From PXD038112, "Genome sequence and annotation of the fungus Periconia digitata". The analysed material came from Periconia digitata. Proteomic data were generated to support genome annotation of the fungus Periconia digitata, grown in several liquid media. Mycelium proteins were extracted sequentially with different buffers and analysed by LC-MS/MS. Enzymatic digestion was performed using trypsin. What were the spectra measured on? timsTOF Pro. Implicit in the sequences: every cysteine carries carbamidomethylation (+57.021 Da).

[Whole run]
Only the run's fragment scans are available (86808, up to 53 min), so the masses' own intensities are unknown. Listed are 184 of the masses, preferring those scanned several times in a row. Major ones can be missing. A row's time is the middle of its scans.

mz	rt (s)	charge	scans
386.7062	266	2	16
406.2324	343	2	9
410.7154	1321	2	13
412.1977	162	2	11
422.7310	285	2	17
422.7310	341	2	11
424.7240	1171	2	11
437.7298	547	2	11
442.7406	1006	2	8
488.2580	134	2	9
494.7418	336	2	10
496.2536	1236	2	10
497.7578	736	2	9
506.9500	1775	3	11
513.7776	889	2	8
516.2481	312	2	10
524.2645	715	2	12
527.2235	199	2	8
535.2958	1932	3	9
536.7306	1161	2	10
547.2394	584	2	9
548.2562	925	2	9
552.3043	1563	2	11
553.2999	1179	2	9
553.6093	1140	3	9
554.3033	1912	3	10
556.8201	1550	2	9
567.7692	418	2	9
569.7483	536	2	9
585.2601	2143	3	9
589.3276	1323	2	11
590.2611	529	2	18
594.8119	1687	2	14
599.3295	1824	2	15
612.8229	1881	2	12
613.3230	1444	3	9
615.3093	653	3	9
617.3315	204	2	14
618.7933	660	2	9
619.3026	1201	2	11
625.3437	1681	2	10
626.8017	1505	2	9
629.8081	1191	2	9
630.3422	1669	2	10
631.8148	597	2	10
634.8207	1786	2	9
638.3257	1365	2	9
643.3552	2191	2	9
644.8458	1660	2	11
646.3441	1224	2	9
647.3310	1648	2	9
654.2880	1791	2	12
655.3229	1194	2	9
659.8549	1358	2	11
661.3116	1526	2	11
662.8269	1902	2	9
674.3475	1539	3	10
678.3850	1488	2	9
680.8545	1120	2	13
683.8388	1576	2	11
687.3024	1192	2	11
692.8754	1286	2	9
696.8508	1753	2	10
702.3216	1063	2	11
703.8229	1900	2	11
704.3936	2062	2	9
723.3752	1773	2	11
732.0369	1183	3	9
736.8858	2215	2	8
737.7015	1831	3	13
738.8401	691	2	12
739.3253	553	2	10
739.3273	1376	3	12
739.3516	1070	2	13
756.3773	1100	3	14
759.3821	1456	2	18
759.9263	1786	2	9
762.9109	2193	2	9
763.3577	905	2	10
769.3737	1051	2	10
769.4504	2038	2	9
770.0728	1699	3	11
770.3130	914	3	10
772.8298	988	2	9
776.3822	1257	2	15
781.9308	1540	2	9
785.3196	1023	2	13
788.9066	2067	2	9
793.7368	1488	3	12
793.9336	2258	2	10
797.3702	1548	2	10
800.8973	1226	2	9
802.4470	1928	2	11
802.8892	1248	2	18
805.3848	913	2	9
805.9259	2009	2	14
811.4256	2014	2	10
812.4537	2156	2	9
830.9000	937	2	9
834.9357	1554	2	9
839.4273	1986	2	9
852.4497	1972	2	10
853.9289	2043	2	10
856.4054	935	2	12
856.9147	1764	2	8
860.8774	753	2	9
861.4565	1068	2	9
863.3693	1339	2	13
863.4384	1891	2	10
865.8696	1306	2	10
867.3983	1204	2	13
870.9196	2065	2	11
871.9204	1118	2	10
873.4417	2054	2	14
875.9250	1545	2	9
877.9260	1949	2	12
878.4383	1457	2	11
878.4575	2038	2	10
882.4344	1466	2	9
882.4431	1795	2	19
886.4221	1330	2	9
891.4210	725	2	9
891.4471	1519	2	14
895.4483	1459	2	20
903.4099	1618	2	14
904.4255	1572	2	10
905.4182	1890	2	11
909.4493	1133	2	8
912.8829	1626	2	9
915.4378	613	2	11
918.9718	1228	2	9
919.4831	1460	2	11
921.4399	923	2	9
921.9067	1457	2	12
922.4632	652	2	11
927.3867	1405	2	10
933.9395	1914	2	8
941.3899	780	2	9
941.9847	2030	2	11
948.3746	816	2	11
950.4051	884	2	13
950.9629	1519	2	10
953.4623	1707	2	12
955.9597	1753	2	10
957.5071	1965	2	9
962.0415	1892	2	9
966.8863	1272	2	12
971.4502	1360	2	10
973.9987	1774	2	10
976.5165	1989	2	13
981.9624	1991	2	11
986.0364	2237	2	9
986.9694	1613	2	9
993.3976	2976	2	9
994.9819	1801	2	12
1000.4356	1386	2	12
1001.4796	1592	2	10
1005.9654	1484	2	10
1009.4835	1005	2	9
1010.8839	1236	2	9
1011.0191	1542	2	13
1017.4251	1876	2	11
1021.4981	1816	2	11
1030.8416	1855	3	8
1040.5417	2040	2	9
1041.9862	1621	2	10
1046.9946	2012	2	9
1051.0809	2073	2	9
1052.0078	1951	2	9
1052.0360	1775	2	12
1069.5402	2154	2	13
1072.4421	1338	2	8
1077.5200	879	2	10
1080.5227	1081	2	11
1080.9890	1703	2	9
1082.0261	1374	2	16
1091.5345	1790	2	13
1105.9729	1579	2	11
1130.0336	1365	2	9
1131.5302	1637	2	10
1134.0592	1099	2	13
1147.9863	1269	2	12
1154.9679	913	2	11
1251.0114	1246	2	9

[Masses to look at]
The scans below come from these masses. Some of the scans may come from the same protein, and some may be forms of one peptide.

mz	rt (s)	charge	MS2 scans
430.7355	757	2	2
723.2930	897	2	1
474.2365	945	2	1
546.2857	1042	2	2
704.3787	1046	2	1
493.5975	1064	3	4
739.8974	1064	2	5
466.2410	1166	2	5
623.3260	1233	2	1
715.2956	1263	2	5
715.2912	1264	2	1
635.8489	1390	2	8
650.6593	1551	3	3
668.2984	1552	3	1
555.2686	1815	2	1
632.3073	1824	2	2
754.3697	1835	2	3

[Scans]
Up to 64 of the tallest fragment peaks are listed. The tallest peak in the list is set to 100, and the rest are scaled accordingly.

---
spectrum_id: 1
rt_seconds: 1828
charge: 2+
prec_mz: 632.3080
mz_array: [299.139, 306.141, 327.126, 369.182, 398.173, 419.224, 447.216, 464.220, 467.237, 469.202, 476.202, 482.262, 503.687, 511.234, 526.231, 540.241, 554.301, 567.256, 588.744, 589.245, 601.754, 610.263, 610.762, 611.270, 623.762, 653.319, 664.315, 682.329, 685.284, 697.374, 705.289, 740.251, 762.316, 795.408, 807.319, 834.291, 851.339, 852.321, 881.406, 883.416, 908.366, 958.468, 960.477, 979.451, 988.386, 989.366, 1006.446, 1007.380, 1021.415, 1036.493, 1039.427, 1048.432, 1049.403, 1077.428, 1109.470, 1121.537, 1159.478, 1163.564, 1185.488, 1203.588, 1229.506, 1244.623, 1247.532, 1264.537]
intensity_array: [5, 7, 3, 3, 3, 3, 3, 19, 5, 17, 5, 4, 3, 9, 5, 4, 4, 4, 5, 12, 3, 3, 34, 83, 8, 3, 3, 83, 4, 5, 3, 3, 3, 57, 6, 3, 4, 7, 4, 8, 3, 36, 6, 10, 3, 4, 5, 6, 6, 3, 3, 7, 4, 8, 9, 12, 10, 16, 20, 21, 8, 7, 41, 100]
Matches: {"AAYYIAFGPHGP": 0.99}
Protein: Cytochrome c oxidase polypeptide V (PDIGIT_LOCUS4177, A0A9W4U897)
Labelled peaks:
| m/z | ion |
|---|---|
| 306.141 | b3 |
| 464.220 | y5 |
| 469.202 | b4 |
| 653.319 | b6 |
| 682.329 | y7 |
| 795.408 | y8 |
| 958.468 | y9 |
| 1121.537 | y10 |

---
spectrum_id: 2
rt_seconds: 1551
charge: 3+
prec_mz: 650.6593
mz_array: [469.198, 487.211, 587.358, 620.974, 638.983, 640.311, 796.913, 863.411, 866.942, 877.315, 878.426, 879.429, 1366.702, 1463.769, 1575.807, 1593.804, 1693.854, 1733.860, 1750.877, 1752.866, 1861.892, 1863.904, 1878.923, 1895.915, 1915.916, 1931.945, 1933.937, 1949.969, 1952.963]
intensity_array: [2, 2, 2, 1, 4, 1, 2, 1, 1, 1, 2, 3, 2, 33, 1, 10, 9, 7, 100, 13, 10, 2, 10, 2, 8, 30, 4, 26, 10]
Matches: {"AQGTEPITFKPGMMVQSK": 0.90}
Protein: Cytochrome c oxidase polypeptide V (PDIGIT_LOCUS4177, A0A9W4U897)
Labelled peaks:
| m/z | ion |
|---|---|
| 469.198 | b5-H2O |
| 487.211 | b5 |
| 796.913 | y14++ |
| 866.942 | y16-H2O++ |
| 1366.702 | y12 |
| 1463.769 | y13 |
| 1693.854 | y15 |
| 1733.860 | y16-NH3 |
| 1750.877 | y16 |
| 1861.892 | y17-NH3 |
| 1878.923 | y17 |
| 1949.969 | precursor |

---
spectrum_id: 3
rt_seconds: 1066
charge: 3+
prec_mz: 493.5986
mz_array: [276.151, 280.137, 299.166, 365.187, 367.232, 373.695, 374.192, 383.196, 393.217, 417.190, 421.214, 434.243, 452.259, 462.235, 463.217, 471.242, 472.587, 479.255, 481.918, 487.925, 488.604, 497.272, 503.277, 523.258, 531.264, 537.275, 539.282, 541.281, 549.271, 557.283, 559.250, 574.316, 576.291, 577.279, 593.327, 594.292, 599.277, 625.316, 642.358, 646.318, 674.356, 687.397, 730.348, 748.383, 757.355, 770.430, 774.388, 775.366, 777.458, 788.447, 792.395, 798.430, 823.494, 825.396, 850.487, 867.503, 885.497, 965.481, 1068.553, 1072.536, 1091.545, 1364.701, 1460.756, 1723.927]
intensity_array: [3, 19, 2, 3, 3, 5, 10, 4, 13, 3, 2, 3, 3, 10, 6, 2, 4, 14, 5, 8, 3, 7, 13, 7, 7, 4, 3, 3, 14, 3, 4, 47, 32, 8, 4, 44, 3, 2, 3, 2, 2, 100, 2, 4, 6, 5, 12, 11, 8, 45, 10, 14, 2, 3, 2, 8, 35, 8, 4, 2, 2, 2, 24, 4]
Matches: {"AHAISNPTLANLEK": 0.99}
Protein: Cytochrome c oxidase polypeptide V (PDIGIT_LOCUS4177, A0A9W4U897)
Labelled peaks:
| m/z | ion |
|---|---|
| 276.151 | y2 |
| 280.137 | b3 |
| 299.166 | int LAN |
| 393.217 | b4 |
| 434.243 | y8-H2O++ |
| 462.235 | b5-H2O |
| 487.925 | precursor-NH3+++ |
| 503.277 | y4 |
| 537.275 | b11-NH3++ |
| 557.283 | y5-NH3 |
| 574.316 | y5 |
| 576.291 | b6-H2O |
| 577.279 | b6-NH3 |
| 593.327 | b12-H2O++ |
| 594.292 | b6 |
| 687.397 | y6 |
| 770.430 | y7-H2O |
| 774.388 | b8-H2O |
| 775.366 | b8-NH3 |
| 788.447 | y7 |
| 792.395 | b8 |
| 885.497 | y8 |
| 1068.553 | y10-H2O |
| 1072.536 | b11-H2O |

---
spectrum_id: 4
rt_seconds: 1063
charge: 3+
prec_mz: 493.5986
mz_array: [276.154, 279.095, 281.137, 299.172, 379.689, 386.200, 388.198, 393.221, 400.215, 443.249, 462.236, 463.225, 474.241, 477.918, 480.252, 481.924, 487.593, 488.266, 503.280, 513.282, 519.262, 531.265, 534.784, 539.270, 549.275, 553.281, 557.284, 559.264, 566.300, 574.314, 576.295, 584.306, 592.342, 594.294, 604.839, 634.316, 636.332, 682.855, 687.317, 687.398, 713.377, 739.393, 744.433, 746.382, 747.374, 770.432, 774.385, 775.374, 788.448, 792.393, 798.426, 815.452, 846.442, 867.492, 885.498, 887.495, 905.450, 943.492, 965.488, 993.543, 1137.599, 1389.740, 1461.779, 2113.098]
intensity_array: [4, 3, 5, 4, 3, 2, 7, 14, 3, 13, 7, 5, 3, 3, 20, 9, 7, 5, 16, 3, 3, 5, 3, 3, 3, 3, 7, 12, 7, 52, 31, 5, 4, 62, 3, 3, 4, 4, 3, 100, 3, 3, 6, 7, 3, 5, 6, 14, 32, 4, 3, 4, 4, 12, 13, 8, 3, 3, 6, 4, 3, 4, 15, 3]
The same precursor as scan 3 and at about the same time. Recurring here: that scan's b6, b8, y2, y4, y5, y6, y7 and y8.
Matches: {"AHAISNPTLANLEK": 0.99}
Protein: Cytochrome c oxidase polypeptide V (PDIGIT_LOCUS4177, A0A9W4U897)
Labelled peaks:
| m/z | ion |
|---|---|
| 276.154 | y2 |
| 386.200 | int AISN |
| 393.221 | b4 |
| 400.215 | int TLAN |
| 443.249 | y8++ |
| 480.252 | b5 |
| 487.593 | precursor-H2O+++ |
| 503.280 | y4 |
| 534.784 | y10-H2O++ |
| 557.284 | y5-NH3 |
| 566.300 | a6 |
| 574.314 | y5 |
| 594.294 | b6 |
| 687.398 | y6 |
| 770.432 | y7-H2O |
| 774.385 | b8-H2O |
| 775.374 | b8-NH3 |
| 788.448 | y7 |
| 792.393 | b8 |
| 867.492 | y8-H2O |
| 885.498 | y8 |
| 1389.740 | y13-H2O |

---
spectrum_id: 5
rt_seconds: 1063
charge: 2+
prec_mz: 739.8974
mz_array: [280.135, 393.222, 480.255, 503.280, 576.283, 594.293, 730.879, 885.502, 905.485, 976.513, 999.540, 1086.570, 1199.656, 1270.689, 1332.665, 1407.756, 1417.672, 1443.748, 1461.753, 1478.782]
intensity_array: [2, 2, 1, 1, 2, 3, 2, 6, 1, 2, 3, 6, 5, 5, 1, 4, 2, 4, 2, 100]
Same neutral mass as scan 3, at another charge and at about the same time. The peaks in common include scan 3's b3, b4, b6, y4 and y8.
Matches: {"AHAISNPTLANLEK": 0.99}
Protein: Cytochrome c oxidase polypeptide V (PDIGIT_LOCUS4177, A0A9W4U897)
Labelled peaks:
| m/z | ion |
|---|---|
| 280.135 | b3 |
| 393.222 | b4 |
| 480.255 | b5 |
| 503.280 | y4 |
| 576.283 | b6-H2O |
| 594.293 | b6 |
| 730.879 | precursor-H2O++ |
| 885.502 | y8 |
| 905.485 | b9 |
| 976.513 | b10 |
| 999.540 | y9 |
| 1086.570 | y10 |
| 1199.656 | y11 |
| 1270.689 | y12 |
| 1332.665 | b13 |
| 1407.756 | y13 |
| 1478.782 | precursor |

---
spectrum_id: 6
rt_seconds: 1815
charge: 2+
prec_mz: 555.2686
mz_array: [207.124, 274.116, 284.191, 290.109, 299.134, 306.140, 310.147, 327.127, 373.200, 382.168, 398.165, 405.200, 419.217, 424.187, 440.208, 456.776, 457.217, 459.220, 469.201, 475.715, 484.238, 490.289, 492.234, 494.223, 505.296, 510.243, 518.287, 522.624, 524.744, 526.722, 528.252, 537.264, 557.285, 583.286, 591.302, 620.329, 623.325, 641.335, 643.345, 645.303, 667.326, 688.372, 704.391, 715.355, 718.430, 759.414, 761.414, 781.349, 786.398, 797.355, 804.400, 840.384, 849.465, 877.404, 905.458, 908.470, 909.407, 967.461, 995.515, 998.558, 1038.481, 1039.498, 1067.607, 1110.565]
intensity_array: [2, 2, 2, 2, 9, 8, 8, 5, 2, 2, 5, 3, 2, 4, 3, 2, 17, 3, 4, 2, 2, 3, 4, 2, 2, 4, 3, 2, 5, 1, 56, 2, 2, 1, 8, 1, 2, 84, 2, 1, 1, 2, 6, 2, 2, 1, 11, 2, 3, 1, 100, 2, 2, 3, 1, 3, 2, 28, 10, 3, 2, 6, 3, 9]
Relative to scan 1, this peptide measures about 154.08 Da lighter. Recurring here: that scan's b3 and b4. Shifted by that mass: that scan's y5 to 310.147 (y3 here), y7 to 528.252 (y5 here), y8 to 641.335 (y6 here), y9 to 804.400 (y7 here), y10 to 967.461 (y8 here).
Matches: {"AAYYIAFGPH": 0.99}
Protein: Cytochrome c oxidase polypeptide V (PDIGIT_LOCUS4177, A0A9W4U897)
Labelled peaks:
| m/z | ion |
|---|---|
| 306.140 | b3 |
| 310.147 | y3 |
| 398.165 | int AYY |
| 457.217 | y4 |
| 469.201 | b4 |
| 484.238 | y8++ |
| 528.252 | y5 |
| 641.335 | y6 |
| 804.400 | y7 |
| 967.461 | y8 |
| 1038.481 | y9 |

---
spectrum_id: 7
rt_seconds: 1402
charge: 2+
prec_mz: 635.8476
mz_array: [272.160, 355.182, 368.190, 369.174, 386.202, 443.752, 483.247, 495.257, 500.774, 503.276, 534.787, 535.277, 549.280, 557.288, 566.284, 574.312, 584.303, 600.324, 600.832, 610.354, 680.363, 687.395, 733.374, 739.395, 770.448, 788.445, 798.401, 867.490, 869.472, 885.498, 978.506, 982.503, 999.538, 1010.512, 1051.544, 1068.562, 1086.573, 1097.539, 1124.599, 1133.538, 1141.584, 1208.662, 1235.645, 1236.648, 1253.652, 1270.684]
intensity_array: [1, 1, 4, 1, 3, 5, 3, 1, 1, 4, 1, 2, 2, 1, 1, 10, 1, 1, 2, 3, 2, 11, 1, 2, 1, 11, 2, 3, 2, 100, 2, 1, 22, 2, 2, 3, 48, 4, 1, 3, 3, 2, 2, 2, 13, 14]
Relative to scan 3, this peptide measures about 208.09 Da lighter. Recurring here: that scan's y4, y5, y6, y7 and y8. Moved by the same mass: that scan's b6 to 386.202 (b4 here), b8 to 584.303 (b6 here).
Matches: {"AISNPTLANLEK": 0.99}
Protein: Cytochrome c oxidase polypeptide V (PDIGIT_LOCUS4177, A0A9W4U897)
Labelled peaks:
| m/z | ion |
|---|---|
| 272.160 | b3 |
| 368.190 | b4-H2O |
| 369.174 | b4-NH3 |
| 386.202 | b4 |
| 483.247 | b5 |
| 503.276 | y4 |
| 534.787 | y10-H2O++ |
| 535.277 | y10-NH3++ |
| 557.288 | y5-NH3 |
| 566.284 | b6-H2O |
| 574.312 | y5 |
| 584.303 | b6 |
| 600.324 | y11++ |
| 610.354 | int PTLANL |
| 680.363 | b7-NH3 |
| 687.395 | y6 |
| 770.448 | y7-H2O |
| 788.445 | y7 |
| 867.490 | y8-H2O |
| 885.498 | y8 |
| 978.506 | b10-NH3 |
| 982.503 | y9-NH3 |
| 999.538 | y9 |
| 1068.562 | y10-H2O |
| 1086.573 | y10 |
| 1124.599 | b11 |
| 1270.684 | precursor |

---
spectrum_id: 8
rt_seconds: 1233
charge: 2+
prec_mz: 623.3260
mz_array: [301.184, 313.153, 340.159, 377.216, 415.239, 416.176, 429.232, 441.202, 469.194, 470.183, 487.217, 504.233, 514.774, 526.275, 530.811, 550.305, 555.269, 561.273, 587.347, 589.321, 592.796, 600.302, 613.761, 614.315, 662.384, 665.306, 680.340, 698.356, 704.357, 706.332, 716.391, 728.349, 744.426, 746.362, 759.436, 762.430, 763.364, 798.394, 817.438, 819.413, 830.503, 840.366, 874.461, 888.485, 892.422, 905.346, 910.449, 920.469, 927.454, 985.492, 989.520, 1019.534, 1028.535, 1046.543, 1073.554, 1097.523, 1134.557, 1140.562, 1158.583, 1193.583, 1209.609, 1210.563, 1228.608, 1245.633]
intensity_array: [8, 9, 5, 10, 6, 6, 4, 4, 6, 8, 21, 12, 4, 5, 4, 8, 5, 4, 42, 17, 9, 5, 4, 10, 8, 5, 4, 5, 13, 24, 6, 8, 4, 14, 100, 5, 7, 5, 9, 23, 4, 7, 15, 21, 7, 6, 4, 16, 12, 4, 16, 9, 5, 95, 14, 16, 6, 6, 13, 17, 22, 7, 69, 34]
Against scan 2, the neutral mass is about 704.32 Da lighter. Shared peaks include that scan's b5. Moved by the same mass: scan 2's y12 to 662.384 (y6 here), y13 to 759.436 (y7 here), y15 to 989.520 (y9 here), y16 to 1046.543 (y10 here).
Matches: {"AQGTEPITFKPG": 0.99}
Protein: Cytochrome c oxidase polypeptide V (PDIGIT_LOCUS4177, A0A9W4U897)
Labelled peaks:
| m/z | ion |
|---|---|
| 301.184 | y3 |
| 340.159 | b4-H2O |
| 377.216 | int TFK |
| 416.176 | int QGTE |
| 470.183 | b5-NH3 |
| 487.217 | b5 |
| 514.774 | y10-H2O++ |
| 587.347 | int PITFK |
| 614.315 | precursor-H2O++ |
| 662.384 | y6 |
| 759.436 | y7 |
| 798.394 | b8 |
| 888.485 | y8 |
| 927.454 | b9-H2O |
| 989.520 | y9 |
| 1028.535 | y10-H2O |
| 1046.543 | y10 |
| 1073.554 | b10 |
| 1245.633 | precursor |

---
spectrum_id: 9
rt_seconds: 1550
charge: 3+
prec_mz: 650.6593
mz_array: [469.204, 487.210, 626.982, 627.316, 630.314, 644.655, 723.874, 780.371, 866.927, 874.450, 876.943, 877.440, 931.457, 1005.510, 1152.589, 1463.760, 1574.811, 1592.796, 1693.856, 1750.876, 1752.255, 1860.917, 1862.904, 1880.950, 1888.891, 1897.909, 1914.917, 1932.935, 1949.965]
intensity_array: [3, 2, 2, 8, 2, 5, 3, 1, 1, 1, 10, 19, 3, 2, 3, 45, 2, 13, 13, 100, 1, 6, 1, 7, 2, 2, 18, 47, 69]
The same precursor as scan 2 and at about the same time. The peaks in common include scan 2's b5, y13, y15 and y16.
Matches: {"AQGTEPITFKPGMMVQSK": 0.99}
Protein: Cytochrome c oxidase polypeptide V (PDIGIT_LOCUS4177, A0A9W4U897)
Labelled peaks:
| m/z | ion |
|---|---|
| 469.204 | b5-H2O |
| 487.210 | b5 |
| 626.982 | y17+++ |
| 627.316 | y11++ |
| 644.655 | precursor-H2O+++ |
| 723.874 | y13-NH3++ |
| 780.371 | y7 |
| 866.927 | y16-H2O++ |
| 931.457 | y17-NH3++ |
| 1005.510 | y9 |
| 1152.589 | y10 |
| 1463.760 | y13 |
| 1574.811 | y14-H2O |
| 1592.796 | y14 |
| 1693.856 | y15 |
| 1750.876 | y16 |
| 1860.917 | y17-H2O |
| 1949.965 | precursor |

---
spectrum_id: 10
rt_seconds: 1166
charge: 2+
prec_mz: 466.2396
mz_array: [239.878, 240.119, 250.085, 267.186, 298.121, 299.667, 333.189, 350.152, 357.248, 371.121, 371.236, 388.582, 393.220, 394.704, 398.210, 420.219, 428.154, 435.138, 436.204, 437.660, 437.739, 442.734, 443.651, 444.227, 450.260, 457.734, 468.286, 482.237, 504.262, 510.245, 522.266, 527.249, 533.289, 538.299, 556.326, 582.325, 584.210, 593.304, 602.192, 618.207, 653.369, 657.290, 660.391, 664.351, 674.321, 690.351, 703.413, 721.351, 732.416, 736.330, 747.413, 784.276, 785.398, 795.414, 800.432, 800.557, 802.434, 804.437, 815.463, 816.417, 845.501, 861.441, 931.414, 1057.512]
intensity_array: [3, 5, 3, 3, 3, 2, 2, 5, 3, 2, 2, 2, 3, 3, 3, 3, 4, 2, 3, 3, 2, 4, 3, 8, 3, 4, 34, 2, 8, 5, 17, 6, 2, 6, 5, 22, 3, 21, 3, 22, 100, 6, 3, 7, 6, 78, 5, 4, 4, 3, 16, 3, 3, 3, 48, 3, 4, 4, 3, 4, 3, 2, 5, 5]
Matches: {"MFANPVRP": 0.99}
Protein: Cytochrome c oxidase polypeptide V (PDIGIT_LOCUS4177, A0A9W4U897)
Labelled peaks:
| m/z | ion |
|---|---|
| 350.152 | b3 |
| 371.236 | y3 |
| 457.734 | precursor-NH3++ |
| 468.286 | y4 |
| 582.325 | y5 |
| 653.369 | y6 |
| 800.432 | y7 |
| 816.417 | b7 |

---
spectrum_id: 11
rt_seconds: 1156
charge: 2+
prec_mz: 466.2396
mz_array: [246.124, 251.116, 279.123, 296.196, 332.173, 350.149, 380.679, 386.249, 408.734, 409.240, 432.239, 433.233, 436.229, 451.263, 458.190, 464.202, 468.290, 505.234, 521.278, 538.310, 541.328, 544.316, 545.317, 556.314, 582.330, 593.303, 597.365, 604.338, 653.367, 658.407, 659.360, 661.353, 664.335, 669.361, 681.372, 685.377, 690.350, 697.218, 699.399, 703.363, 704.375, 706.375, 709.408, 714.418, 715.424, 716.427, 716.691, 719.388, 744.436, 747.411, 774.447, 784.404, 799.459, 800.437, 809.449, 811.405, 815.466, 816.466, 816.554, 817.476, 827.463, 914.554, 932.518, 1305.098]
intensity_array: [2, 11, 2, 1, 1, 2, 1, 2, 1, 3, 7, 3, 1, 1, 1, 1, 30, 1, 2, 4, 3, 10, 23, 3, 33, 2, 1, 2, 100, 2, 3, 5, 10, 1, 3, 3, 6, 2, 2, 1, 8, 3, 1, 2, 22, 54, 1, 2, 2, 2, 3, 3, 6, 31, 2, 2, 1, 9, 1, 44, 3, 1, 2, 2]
The same precursor as scan 10 and at about the same time. Shared peaks include scan 10's b3, y4, y5, y6 and y7.
Matches: {"MFANPVRP": 0.98}
Protein: Cytochrome c oxidase polypeptide V (PDIGIT_LOCUS4177, A0A9W4U897)
Labelled peaks:
| m/z | ion |
|---|---|
| 251.116 | a2 |
| 350.149 | b3 |
| 451.263 | y4-NH3 |
| 468.290 | y4 |
| 582.330 | y5 |
| 653.367 | y6 |
| 800.437 | y7 |

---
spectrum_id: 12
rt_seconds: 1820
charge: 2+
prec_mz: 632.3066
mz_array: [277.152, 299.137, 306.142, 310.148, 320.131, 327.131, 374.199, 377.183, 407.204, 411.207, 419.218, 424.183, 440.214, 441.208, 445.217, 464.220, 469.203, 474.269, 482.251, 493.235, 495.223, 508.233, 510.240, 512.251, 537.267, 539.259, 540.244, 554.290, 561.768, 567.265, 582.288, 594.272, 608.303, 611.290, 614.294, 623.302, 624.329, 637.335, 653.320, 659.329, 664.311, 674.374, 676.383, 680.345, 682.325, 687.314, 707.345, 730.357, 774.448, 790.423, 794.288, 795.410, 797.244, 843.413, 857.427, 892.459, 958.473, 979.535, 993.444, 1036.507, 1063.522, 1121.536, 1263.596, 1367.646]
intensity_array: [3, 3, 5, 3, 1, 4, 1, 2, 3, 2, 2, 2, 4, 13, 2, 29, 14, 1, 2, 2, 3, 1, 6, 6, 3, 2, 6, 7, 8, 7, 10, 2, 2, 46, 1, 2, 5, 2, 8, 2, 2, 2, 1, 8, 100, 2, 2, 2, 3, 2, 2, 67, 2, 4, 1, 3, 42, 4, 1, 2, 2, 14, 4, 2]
The same precursor as scan 1 and at about the same time. Shared peaks include scan 1's b3, b4, b6, y5, y7, y8, y9 and y10.
Matches: {"AAYYIAFGPHGP": 0.99}
Protein: Cytochrome c oxidase polypeptide V (PDIGIT_LOCUS4177, A0A9W4U897)
Labelled peaks:
| m/z | ion |
|---|---|
| 277.152 | int YI |
| 299.137 | int YY-CO |
| 306.142 | b3 |
| 310.148 | y3 |
| 327.131 | int YY |
| 407.204 | y4 |
| 440.214 | int YYI |
| 441.208 | a4 |
| 464.220 | y5 |
| 469.203 | b4 |
| 537.267 | b10-H2O++ |
| 554.290 | a5 |
| 582.288 | b5 |
| 611.290 | y6 |
| 623.302 | precursor-H2O++ |
| 653.320 | b6 |
| 682.325 | y7 |
| 795.410 | y8 |
| 958.473 | y9 |
| 1121.536 | y10 |

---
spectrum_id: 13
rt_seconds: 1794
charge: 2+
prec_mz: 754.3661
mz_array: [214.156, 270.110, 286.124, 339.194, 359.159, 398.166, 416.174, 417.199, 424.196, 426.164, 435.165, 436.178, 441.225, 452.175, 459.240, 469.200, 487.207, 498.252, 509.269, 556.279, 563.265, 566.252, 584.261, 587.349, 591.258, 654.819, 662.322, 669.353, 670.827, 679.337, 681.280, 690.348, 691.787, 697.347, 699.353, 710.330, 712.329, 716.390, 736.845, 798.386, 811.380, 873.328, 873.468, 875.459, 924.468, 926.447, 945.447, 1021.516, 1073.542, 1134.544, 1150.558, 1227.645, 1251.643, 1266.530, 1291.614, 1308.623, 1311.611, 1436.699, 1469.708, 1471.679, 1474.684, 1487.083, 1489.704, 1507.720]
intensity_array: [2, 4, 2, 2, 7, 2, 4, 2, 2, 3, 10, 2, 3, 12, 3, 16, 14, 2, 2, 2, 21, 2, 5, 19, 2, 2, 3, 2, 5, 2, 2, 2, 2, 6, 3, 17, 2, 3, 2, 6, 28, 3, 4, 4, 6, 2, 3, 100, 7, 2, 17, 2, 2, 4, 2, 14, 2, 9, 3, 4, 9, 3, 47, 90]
Relative to scan 8, the neutral mass is about 262.08 Da heavier. The peaks in common include that scan's b5, b8 and b10. Shifted by that mass: that scan's y3 to 563.265 (y5 here), y6 to 924.468 (y8 here), y7 to 1021.516 (y9 here), y8 to 1150.558 (y10 here), y10 to 1308.623 (y12 here).
Matches: {"AQGTEPITFKPGMM": 0.99}
Protein: Cytochrome c oxidase polypeptide V (PDIGIT_LOCUS4177, A0A9W4U897)
Labelled peaks:
| m/z | ion |
|---|---|
| 416.174 | int QGTE |
| 435.165 | y4 |
| 469.200 | b5-H2O |
| 487.207 | b5 |
| 563.265 | y5 |
| 566.252 | b6-H2O |
| 584.261 | b6 |
| 587.349 | int PITFK |
| 654.819 | y12++ |
| 669.353 | a7 |
| 670.827 | b13-H2O++ |
| 679.337 | b7-H2O |
| 697.347 | b7 |
| 710.330 | y6 |
| 798.386 | b8 |
| 811.380 | y7 |
| 924.468 | y8 |
| 945.447 | b9 |
| 1021.516 | y9 |
| 1073.542 | b10 |
| 1150.558 | y10 |
| 1227.645 | b12 |
| 1291.614 | y12-NH3 |
| 1308.623 | y12 |
| 1436.699 | y13 |
| 1507.720 | precursor |

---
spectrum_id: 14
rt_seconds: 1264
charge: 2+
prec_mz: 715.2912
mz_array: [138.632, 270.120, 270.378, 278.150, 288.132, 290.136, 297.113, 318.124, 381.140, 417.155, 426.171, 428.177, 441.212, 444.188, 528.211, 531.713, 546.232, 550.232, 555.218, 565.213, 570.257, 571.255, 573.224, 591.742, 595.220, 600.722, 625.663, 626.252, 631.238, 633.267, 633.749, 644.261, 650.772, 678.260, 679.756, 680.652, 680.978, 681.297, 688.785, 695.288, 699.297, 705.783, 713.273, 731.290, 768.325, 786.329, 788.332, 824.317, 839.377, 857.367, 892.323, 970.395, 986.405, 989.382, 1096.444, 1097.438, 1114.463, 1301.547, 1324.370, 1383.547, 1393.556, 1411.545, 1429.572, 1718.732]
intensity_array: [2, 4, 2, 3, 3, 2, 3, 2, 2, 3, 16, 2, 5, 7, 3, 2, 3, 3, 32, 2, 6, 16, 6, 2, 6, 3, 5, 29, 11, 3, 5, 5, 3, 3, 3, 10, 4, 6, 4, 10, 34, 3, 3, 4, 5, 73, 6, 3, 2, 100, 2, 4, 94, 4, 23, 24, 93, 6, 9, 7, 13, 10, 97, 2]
Matches: {"EWQEASEEYMK": 0.99}
Protein: Cytochrome c oxidase polypeptide V (PDIGIT_LOCUS4177, A0A9W4U897)
Labelled peaks:
| m/z | ion |
|---|---|
| 278.150 | y2 |
| 288.132 | a2 |
| 417.155 | int EASE |
| 426.171 | b3-H2O |
| 441.212 | y3 |
| 444.188 | b3 |
| 555.218 | b4-H2O |
| 570.257 | y4 |
| 573.224 | b4 |
| 626.252 | b5-H2O |
| 644.261 | b5 |
| 650.772 | y10++ |
| 681.297 | y5-H2O |
| 699.297 | y5 |
| 713.273 | b6-H2O |
| 731.290 | b6 |
| 768.325 | y6-H2O |
| 786.329 | y6 |
| 857.367 | y7 |
| 986.405 | y8 |
| 989.382 | b8 |
| 1096.444 | y9-H2O |
| 1097.438 | y9-NH3 |
| 1114.463 | y9 |

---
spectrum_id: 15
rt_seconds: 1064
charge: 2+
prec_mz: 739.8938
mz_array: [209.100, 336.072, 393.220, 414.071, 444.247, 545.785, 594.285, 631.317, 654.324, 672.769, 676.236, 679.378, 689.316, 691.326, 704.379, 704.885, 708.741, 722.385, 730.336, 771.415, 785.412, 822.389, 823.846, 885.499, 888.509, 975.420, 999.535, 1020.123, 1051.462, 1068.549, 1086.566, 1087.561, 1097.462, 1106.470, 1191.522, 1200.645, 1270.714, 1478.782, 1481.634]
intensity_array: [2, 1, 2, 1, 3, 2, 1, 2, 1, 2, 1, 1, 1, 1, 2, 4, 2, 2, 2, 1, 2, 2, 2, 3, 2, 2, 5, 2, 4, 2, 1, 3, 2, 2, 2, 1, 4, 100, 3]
Same neutral mass as scan 3, at another charge and at about the same time. Recurring here: that scan's b4, b6 and y8.
Matches: {"AHAISNPTLANLEK": 0.90}
Protein: Cytochrome c oxidase polypeptide V (PDIGIT_LOCUS4177, A0A9W4U897)
Labelled peaks:
| m/z | ion |
|---|---|
| 209.100 | b2 |
| 393.220 | b4 |
| 545.785 | b11++ |
| 594.285 | b6 |
| 704.379 | y13++ |
| 771.415 | y7-NH3 |
| 885.499 | y8 |
| 999.535 | y9 |
| 1068.549 | y10-H2O |
| 1086.566 | y10 |
| 1270.714 | y12 |
| 1478.782 | precursor |

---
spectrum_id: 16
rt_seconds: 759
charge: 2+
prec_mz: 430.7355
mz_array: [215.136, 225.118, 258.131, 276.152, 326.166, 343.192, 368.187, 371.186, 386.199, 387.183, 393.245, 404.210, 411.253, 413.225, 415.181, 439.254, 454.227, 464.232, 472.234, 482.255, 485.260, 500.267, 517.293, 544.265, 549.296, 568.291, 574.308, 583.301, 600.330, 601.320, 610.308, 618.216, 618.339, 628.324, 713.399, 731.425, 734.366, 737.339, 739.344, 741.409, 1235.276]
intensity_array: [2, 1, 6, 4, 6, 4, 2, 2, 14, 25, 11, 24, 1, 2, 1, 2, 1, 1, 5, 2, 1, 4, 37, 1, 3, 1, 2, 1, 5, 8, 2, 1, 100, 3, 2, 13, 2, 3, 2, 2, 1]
Matches: {"ELTLQEK": 0.99}
Protein: Cytochrome c oxidase polypeptide V (PDIGIT_LOCUS4177, A0A9W4U897)
Labelled peaks:
| m/z | ion |
|---|---|
| 215.136 | a2 |
| 225.118 | b2-H2O |
| 276.152 | y2 |
| 326.166 | b3-H2O |
| 343.192 | int TLQ |
| 371.186 | int LQE |
| 386.199 | y3-H2O |
| 387.183 | y3-NH3 |
| 404.210 | y3 |
| 439.254 | b4-H2O |
| 472.234 | int TLQE |
| 500.267 | y4-NH3 |
| 517.293 | y4 |
| 568.291 | b5-NH3 |
| 600.330 | y5-H2O |
| 618.339 | y5 |
| 731.425 | y6 |

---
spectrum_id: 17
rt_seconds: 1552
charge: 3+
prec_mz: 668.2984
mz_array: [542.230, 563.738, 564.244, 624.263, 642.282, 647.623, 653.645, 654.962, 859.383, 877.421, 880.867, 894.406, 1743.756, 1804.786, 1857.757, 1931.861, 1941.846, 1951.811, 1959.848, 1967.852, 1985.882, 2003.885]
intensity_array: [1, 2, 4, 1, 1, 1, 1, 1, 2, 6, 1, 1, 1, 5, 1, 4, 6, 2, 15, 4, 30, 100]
Matches: unknown

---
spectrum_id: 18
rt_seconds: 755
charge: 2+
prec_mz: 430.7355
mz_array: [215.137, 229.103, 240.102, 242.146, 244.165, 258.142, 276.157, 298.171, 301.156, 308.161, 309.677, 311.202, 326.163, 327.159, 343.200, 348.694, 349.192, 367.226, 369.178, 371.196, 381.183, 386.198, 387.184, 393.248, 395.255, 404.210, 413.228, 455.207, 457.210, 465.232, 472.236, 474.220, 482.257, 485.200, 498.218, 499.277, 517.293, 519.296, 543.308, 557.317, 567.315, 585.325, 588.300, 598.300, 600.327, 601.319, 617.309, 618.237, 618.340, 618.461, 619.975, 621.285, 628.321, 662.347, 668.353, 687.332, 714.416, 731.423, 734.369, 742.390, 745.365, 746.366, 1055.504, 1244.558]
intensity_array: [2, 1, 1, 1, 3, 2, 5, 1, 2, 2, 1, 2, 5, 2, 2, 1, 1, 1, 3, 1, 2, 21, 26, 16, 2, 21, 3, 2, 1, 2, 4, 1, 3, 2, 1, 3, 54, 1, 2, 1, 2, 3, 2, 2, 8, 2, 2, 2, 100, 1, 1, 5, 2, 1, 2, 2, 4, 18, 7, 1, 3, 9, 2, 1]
The same precursor as scan 16 and at about the same time. Shared peaks include scan 16's y3, y4, y5 and y6.
Matches: {"ELTLQEK": 0.99}
Protein: Cytochrome c oxidase polypeptide V (PDIGIT_LOCUS4177, A0A9W4U897)
Labelled peaks:
| m/z | ion |
|---|---|
| 215.137 | a2 |
| 242.146 | int LQ |
| 258.142 | y2-H2O |
| 309.677 | y5++ |
| 386.198 | y3-H2O |
| 387.184 | y3-NH3 |
| 404.210 | y3 |
| 472.236 | int TLQE |
| 517.293 | y4 |
| 585.325 | b5 |
| 600.327 | y5-H2O |
| 601.319 | y5-NH3 |
| 618.340 | y5 |
| 731.423 | y6 |

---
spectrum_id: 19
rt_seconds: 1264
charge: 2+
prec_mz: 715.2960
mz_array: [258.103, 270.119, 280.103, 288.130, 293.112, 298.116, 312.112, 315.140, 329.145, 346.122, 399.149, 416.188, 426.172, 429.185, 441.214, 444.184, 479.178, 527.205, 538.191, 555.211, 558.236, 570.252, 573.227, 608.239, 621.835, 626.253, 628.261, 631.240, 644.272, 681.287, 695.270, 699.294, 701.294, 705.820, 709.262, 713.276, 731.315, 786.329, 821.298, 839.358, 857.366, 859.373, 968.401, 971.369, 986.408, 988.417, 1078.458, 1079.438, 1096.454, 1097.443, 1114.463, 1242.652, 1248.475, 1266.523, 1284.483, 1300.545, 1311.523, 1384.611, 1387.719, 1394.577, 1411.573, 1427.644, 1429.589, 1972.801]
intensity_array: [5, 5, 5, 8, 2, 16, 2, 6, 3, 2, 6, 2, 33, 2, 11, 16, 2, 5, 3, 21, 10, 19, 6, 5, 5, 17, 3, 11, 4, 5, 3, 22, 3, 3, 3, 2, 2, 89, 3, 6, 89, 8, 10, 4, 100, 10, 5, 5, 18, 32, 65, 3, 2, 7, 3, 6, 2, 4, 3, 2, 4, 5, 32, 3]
Same precursor as scan 14 and at about the same time. Recurring here: that scan's b4, y3, y4, y5, y6, y7, y8 and y9.
Matches: {"EWQEASEEYMK": 0.99}
Protein: Cytochrome c oxidase polypeptide V (PDIGIT_LOCUS4177, A0A9W4U897)
Labelled peaks:
| m/z | ion |
|---|---|
| 288.130 | a2 |
| 293.112 | int EY |
| 298.116 | b2-H2O |
| 329.145 | int QEA |
| 346.122 | int SEE |
| 416.188 | a3 |
| 426.172 | b3-H2O |
| 429.185 | y7++ |
| 441.214 | y3 |
| 444.184 | b3 |
| 555.211 | b4-H2O |
| 570.252 | y4 |
| 573.227 | b4 |
| 626.253 | b5-H2O |
| 681.287 | y5-H2O |
| 699.294 | y5 |
| 786.329 | y6 |
| 839.358 | y7-H2O |
| 857.366 | y7 |
| 968.401 | y8-H2O |
| 971.369 | b8-H2O |
| 986.408 | y8 |
| 1096.454 | y9-H2O |
| 1097.443 | y9-NH3 |
| 1114.463 | y9 |
| 1300.545 | y10 |
| 1429.589 | precursor |

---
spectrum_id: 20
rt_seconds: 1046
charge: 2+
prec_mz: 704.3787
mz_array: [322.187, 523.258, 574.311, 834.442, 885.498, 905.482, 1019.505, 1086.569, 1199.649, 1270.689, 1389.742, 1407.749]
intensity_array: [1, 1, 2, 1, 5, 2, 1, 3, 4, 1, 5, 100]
Relative to scan 15, the neutral mass is about 71.03 Da lighter. The peaks in common include that scan's y8, y10 and y12. Shifted by that mass: scan 15's b4 to 322.187 (b3 here), b6 to 523.258 (b5 here).
Matches: {"HAISNPTLANLEK": 0.99}
Protein: Cytochrome c oxidase polypeptide V (PDIGIT_LOCUS4177, A0A9W4U897)
Labelled peaks:
| m/z | ion |
|---|---|
| 322.187 | b3 |
| 523.258 | b5 |
| 574.311 | y5 |
| 834.442 | b8 |
| 885.498 | y8 |
| 905.482 | b9 |
| 1019.505 | b10 |
| 1086.569 | y10 |
| 1199.649 | y11 |
| 1270.689 | y12 |
| 1407.749 | precursor |

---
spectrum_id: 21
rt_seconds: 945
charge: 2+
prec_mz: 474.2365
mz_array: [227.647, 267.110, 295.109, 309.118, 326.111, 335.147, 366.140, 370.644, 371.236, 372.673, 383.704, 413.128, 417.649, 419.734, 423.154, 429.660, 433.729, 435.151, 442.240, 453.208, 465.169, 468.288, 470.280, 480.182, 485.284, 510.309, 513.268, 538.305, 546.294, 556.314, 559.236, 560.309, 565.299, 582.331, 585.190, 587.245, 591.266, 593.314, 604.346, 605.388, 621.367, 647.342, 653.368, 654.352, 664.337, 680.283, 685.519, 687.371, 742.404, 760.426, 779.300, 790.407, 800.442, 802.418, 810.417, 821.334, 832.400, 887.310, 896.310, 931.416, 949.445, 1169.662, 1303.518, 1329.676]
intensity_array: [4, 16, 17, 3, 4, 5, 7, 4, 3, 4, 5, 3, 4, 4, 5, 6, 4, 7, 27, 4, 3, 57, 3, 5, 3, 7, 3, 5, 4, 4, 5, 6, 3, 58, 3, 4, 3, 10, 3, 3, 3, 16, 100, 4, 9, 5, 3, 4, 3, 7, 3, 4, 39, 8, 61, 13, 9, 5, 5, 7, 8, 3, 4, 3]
Against scan 10, the neutral mass is about 15.99 Da heavier. Shared peaks include scan 10's y3, y4, y5, y6 and y7. Shifted by that mass: scan 10's b3 to 366.140, b7 to 832.400.
Matches: {"M[Oxidation]FANPVRP": 0.99}
Protein: Cytochrome c oxidase polypeptide V (PDIGIT_LOCUS4177, A0A9W4U897)
Labelled peaks:
| m/z | ion |
|---|---|
| 267.110 | a2 |
| 295.109 | b2 |
| 366.140 | b3 |
| 371.236 | y3 |
| 442.240 | precursor-CH4SO++ |
| 468.288 | y4 |
| 480.182 | b4 |
| 559.236 | b5-H2O |
| 565.299 | y5-NH3 |
| 582.331 | y5 |
| 653.368 | y6 |
| 800.442 | y7 |
| 832.400 | b7 |

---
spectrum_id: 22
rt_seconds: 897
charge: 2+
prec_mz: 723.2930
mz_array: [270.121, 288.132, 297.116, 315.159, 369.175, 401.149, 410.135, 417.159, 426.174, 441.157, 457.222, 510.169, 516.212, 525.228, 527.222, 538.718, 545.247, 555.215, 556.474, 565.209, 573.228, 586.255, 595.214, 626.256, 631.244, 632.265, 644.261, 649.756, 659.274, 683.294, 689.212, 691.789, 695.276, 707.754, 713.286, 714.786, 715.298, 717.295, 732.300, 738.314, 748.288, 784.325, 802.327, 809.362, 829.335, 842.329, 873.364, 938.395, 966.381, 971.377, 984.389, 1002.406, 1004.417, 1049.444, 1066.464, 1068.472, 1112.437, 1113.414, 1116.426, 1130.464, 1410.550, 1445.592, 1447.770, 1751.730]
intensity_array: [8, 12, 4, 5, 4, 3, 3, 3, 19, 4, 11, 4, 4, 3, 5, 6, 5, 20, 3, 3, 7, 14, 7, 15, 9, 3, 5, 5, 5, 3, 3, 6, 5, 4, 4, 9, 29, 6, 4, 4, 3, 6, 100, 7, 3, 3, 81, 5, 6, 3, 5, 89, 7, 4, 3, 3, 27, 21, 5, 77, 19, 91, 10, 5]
Compared with scan 19, the neutral mass is about 15.99 Da heavier. Shared peaks include scan 19's b4. Shifted by that mass: scan 19's y4 to 586.255, y5 to 715.298, y6 to 802.327, y7 to 873.364, y8 to 1002.406.
Matches: {"EWQEASEEYM[Oxidation]K": 0.99}
Protein: Cytochrome c oxidase polypeptide V (PDIGIT_LOCUS4177, A0A9W4U897)
Labelled peaks:
| m/z | ion |
|---|---|
| 288.132 | a2 |
| 417.159 | int EASE |
| 426.174 | b3-H2O |
| 555.215 | b4-H2O |
| 573.228 | b4 |
| 586.255 | y4 |
| 626.256 | b5-H2O |
| 644.261 | b5 |
| 713.286 | b6-H2O |
| 714.786 | precursor-NH3++ |
| 715.298 | y5 |
| 802.327 | y6 |
| 809.362 | y7-CH4SO |
| 842.329 | b7-H2O |
| 873.364 | y7 |
| 971.377 | b8-H2O |
| 984.389 | y8-H2O |
| 1002.406 | y8 |
| 1066.464 | y9-CH4SO |
| 1130.464 | y9 |
| 1445.592 | precursor |

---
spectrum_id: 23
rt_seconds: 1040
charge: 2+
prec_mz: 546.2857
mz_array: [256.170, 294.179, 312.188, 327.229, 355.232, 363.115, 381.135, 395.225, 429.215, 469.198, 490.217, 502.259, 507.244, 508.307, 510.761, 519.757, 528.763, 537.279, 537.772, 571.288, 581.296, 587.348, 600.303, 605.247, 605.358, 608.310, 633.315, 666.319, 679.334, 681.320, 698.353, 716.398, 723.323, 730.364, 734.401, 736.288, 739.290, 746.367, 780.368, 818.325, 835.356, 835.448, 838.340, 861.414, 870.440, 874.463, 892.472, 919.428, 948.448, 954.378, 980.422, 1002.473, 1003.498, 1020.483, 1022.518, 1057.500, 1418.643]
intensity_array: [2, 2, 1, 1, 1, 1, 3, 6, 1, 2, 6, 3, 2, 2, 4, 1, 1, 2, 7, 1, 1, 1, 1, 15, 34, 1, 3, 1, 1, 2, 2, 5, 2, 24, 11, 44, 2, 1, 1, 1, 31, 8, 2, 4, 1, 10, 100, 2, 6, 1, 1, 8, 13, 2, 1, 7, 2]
Against scan 8, the neutral mass is about 154.08 Da lighter. Shifted by that mass: scan 8's y6 to 508.307 (y4 here), y7 to 605.358 (y5 here), y8 to 734.401 (y6 here), y9 to 835.448 (y7 here), y10 to 892.472 (y8 here).
Matches: {"AQGTEPITFK": 0.99}
Protein: Cytochrome c oxidase polypeptide V (PDIGIT_LOCUS4177, A0A9W4U897)
Labelled peaks:
| m/z | ion |
|---|---|
| 294.179 | y2 |
| 312.188 | int PIT |
| 395.225 | y3 |
| 469.198 | b5-H2O |
| 502.259 | y9-NH3++ |
| 508.307 | y4 |
| 510.761 | y9++ |
| 537.279 | precursor-H2O++ |
| 537.772 | precursor-NH3++ |
| 587.348 | y5-H2O |
| 605.358 | y5 |
| 679.334 | b7-H2O |
| 716.398 | y6-H2O |
| 734.401 | y6 |
| 835.448 | y7 |
| 874.463 | y8-H2O |
| 892.472 | y8 |
| 1003.498 | y9-NH3 |

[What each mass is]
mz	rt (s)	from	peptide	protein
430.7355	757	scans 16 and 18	ELTLQEK	Cytochrome c oxidase polypeptide V (A0A9W4U897)
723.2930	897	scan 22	EWQEASEEYM[Oxidation]K	Cytochrome c oxidase polypeptide V (A0A9W4U897)
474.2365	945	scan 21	M[Oxidation]FANPVRP	Cytochrome c oxidase polypeptide V (A0A9W4U897)
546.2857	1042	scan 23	AQGTEPITFK	Cytochrome c oxidase polypeptide V (A0A9W4U897)
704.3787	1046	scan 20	HAISNPTLANLEK	Cytochrome c oxidase polypeptide V (A0A9W4U897)
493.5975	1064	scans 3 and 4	AHAISNPTLANLEK	Cytochrome c oxidase polypeptide V (A0A9W4U897)
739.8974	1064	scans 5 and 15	AHAISNPTLANLEK	Cytochrome c oxidase polypeptide V (A0A9W4U897)
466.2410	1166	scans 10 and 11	MFANPVRP	Cytochrome c oxidase polypeptide V (A0A9W4U897)
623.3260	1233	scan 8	AQGTEPITFKPG	Cytochrome c oxidase polypeptide V (A0A9W4U897)
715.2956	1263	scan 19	EWQEASEEYMK	Cytochrome c oxidase polypeptide V (A0A9W4U897)
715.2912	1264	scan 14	EWQEASEEYMK	Cytochrome c oxidase polypeptide V (A0A9W4U897)
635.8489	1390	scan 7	AISNPTLANLEK	Cytochrome c oxidase polypeptide V (A0A9W4U897)
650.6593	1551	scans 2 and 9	AQGTEPITFKPGMMVQSK	Cytochrome c oxidase polypeptide V (A0A9W4U897)
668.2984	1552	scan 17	unassigned	-
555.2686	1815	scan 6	AAYYIAFGPH	Cytochrome c oxidase polypeptide V (A0A9W4U897)
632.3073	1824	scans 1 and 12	AAYYIAFGPHGP	Cytochrome c oxidase polypeptide V (A0A9W4U897)
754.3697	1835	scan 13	AQGTEPITFKPGMM	Cytochrome c oxidase polypeptide V (A0A9W4U897)

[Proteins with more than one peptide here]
- Scans 1, 2, 3, 4, 5, 6, 7, 8, 9, 10, 11, 12, 13, 14, 15, 16, 18, 19, 20, 21, 22 and 23: 12 peptides of Cytochrome c oxidase polypeptide V (PDIGIT_LOCUS4177, A0A9W4U897). These scans cover residues 46-59, 86-92, 94-105, 137-144 and 150-178 of its 192 residues.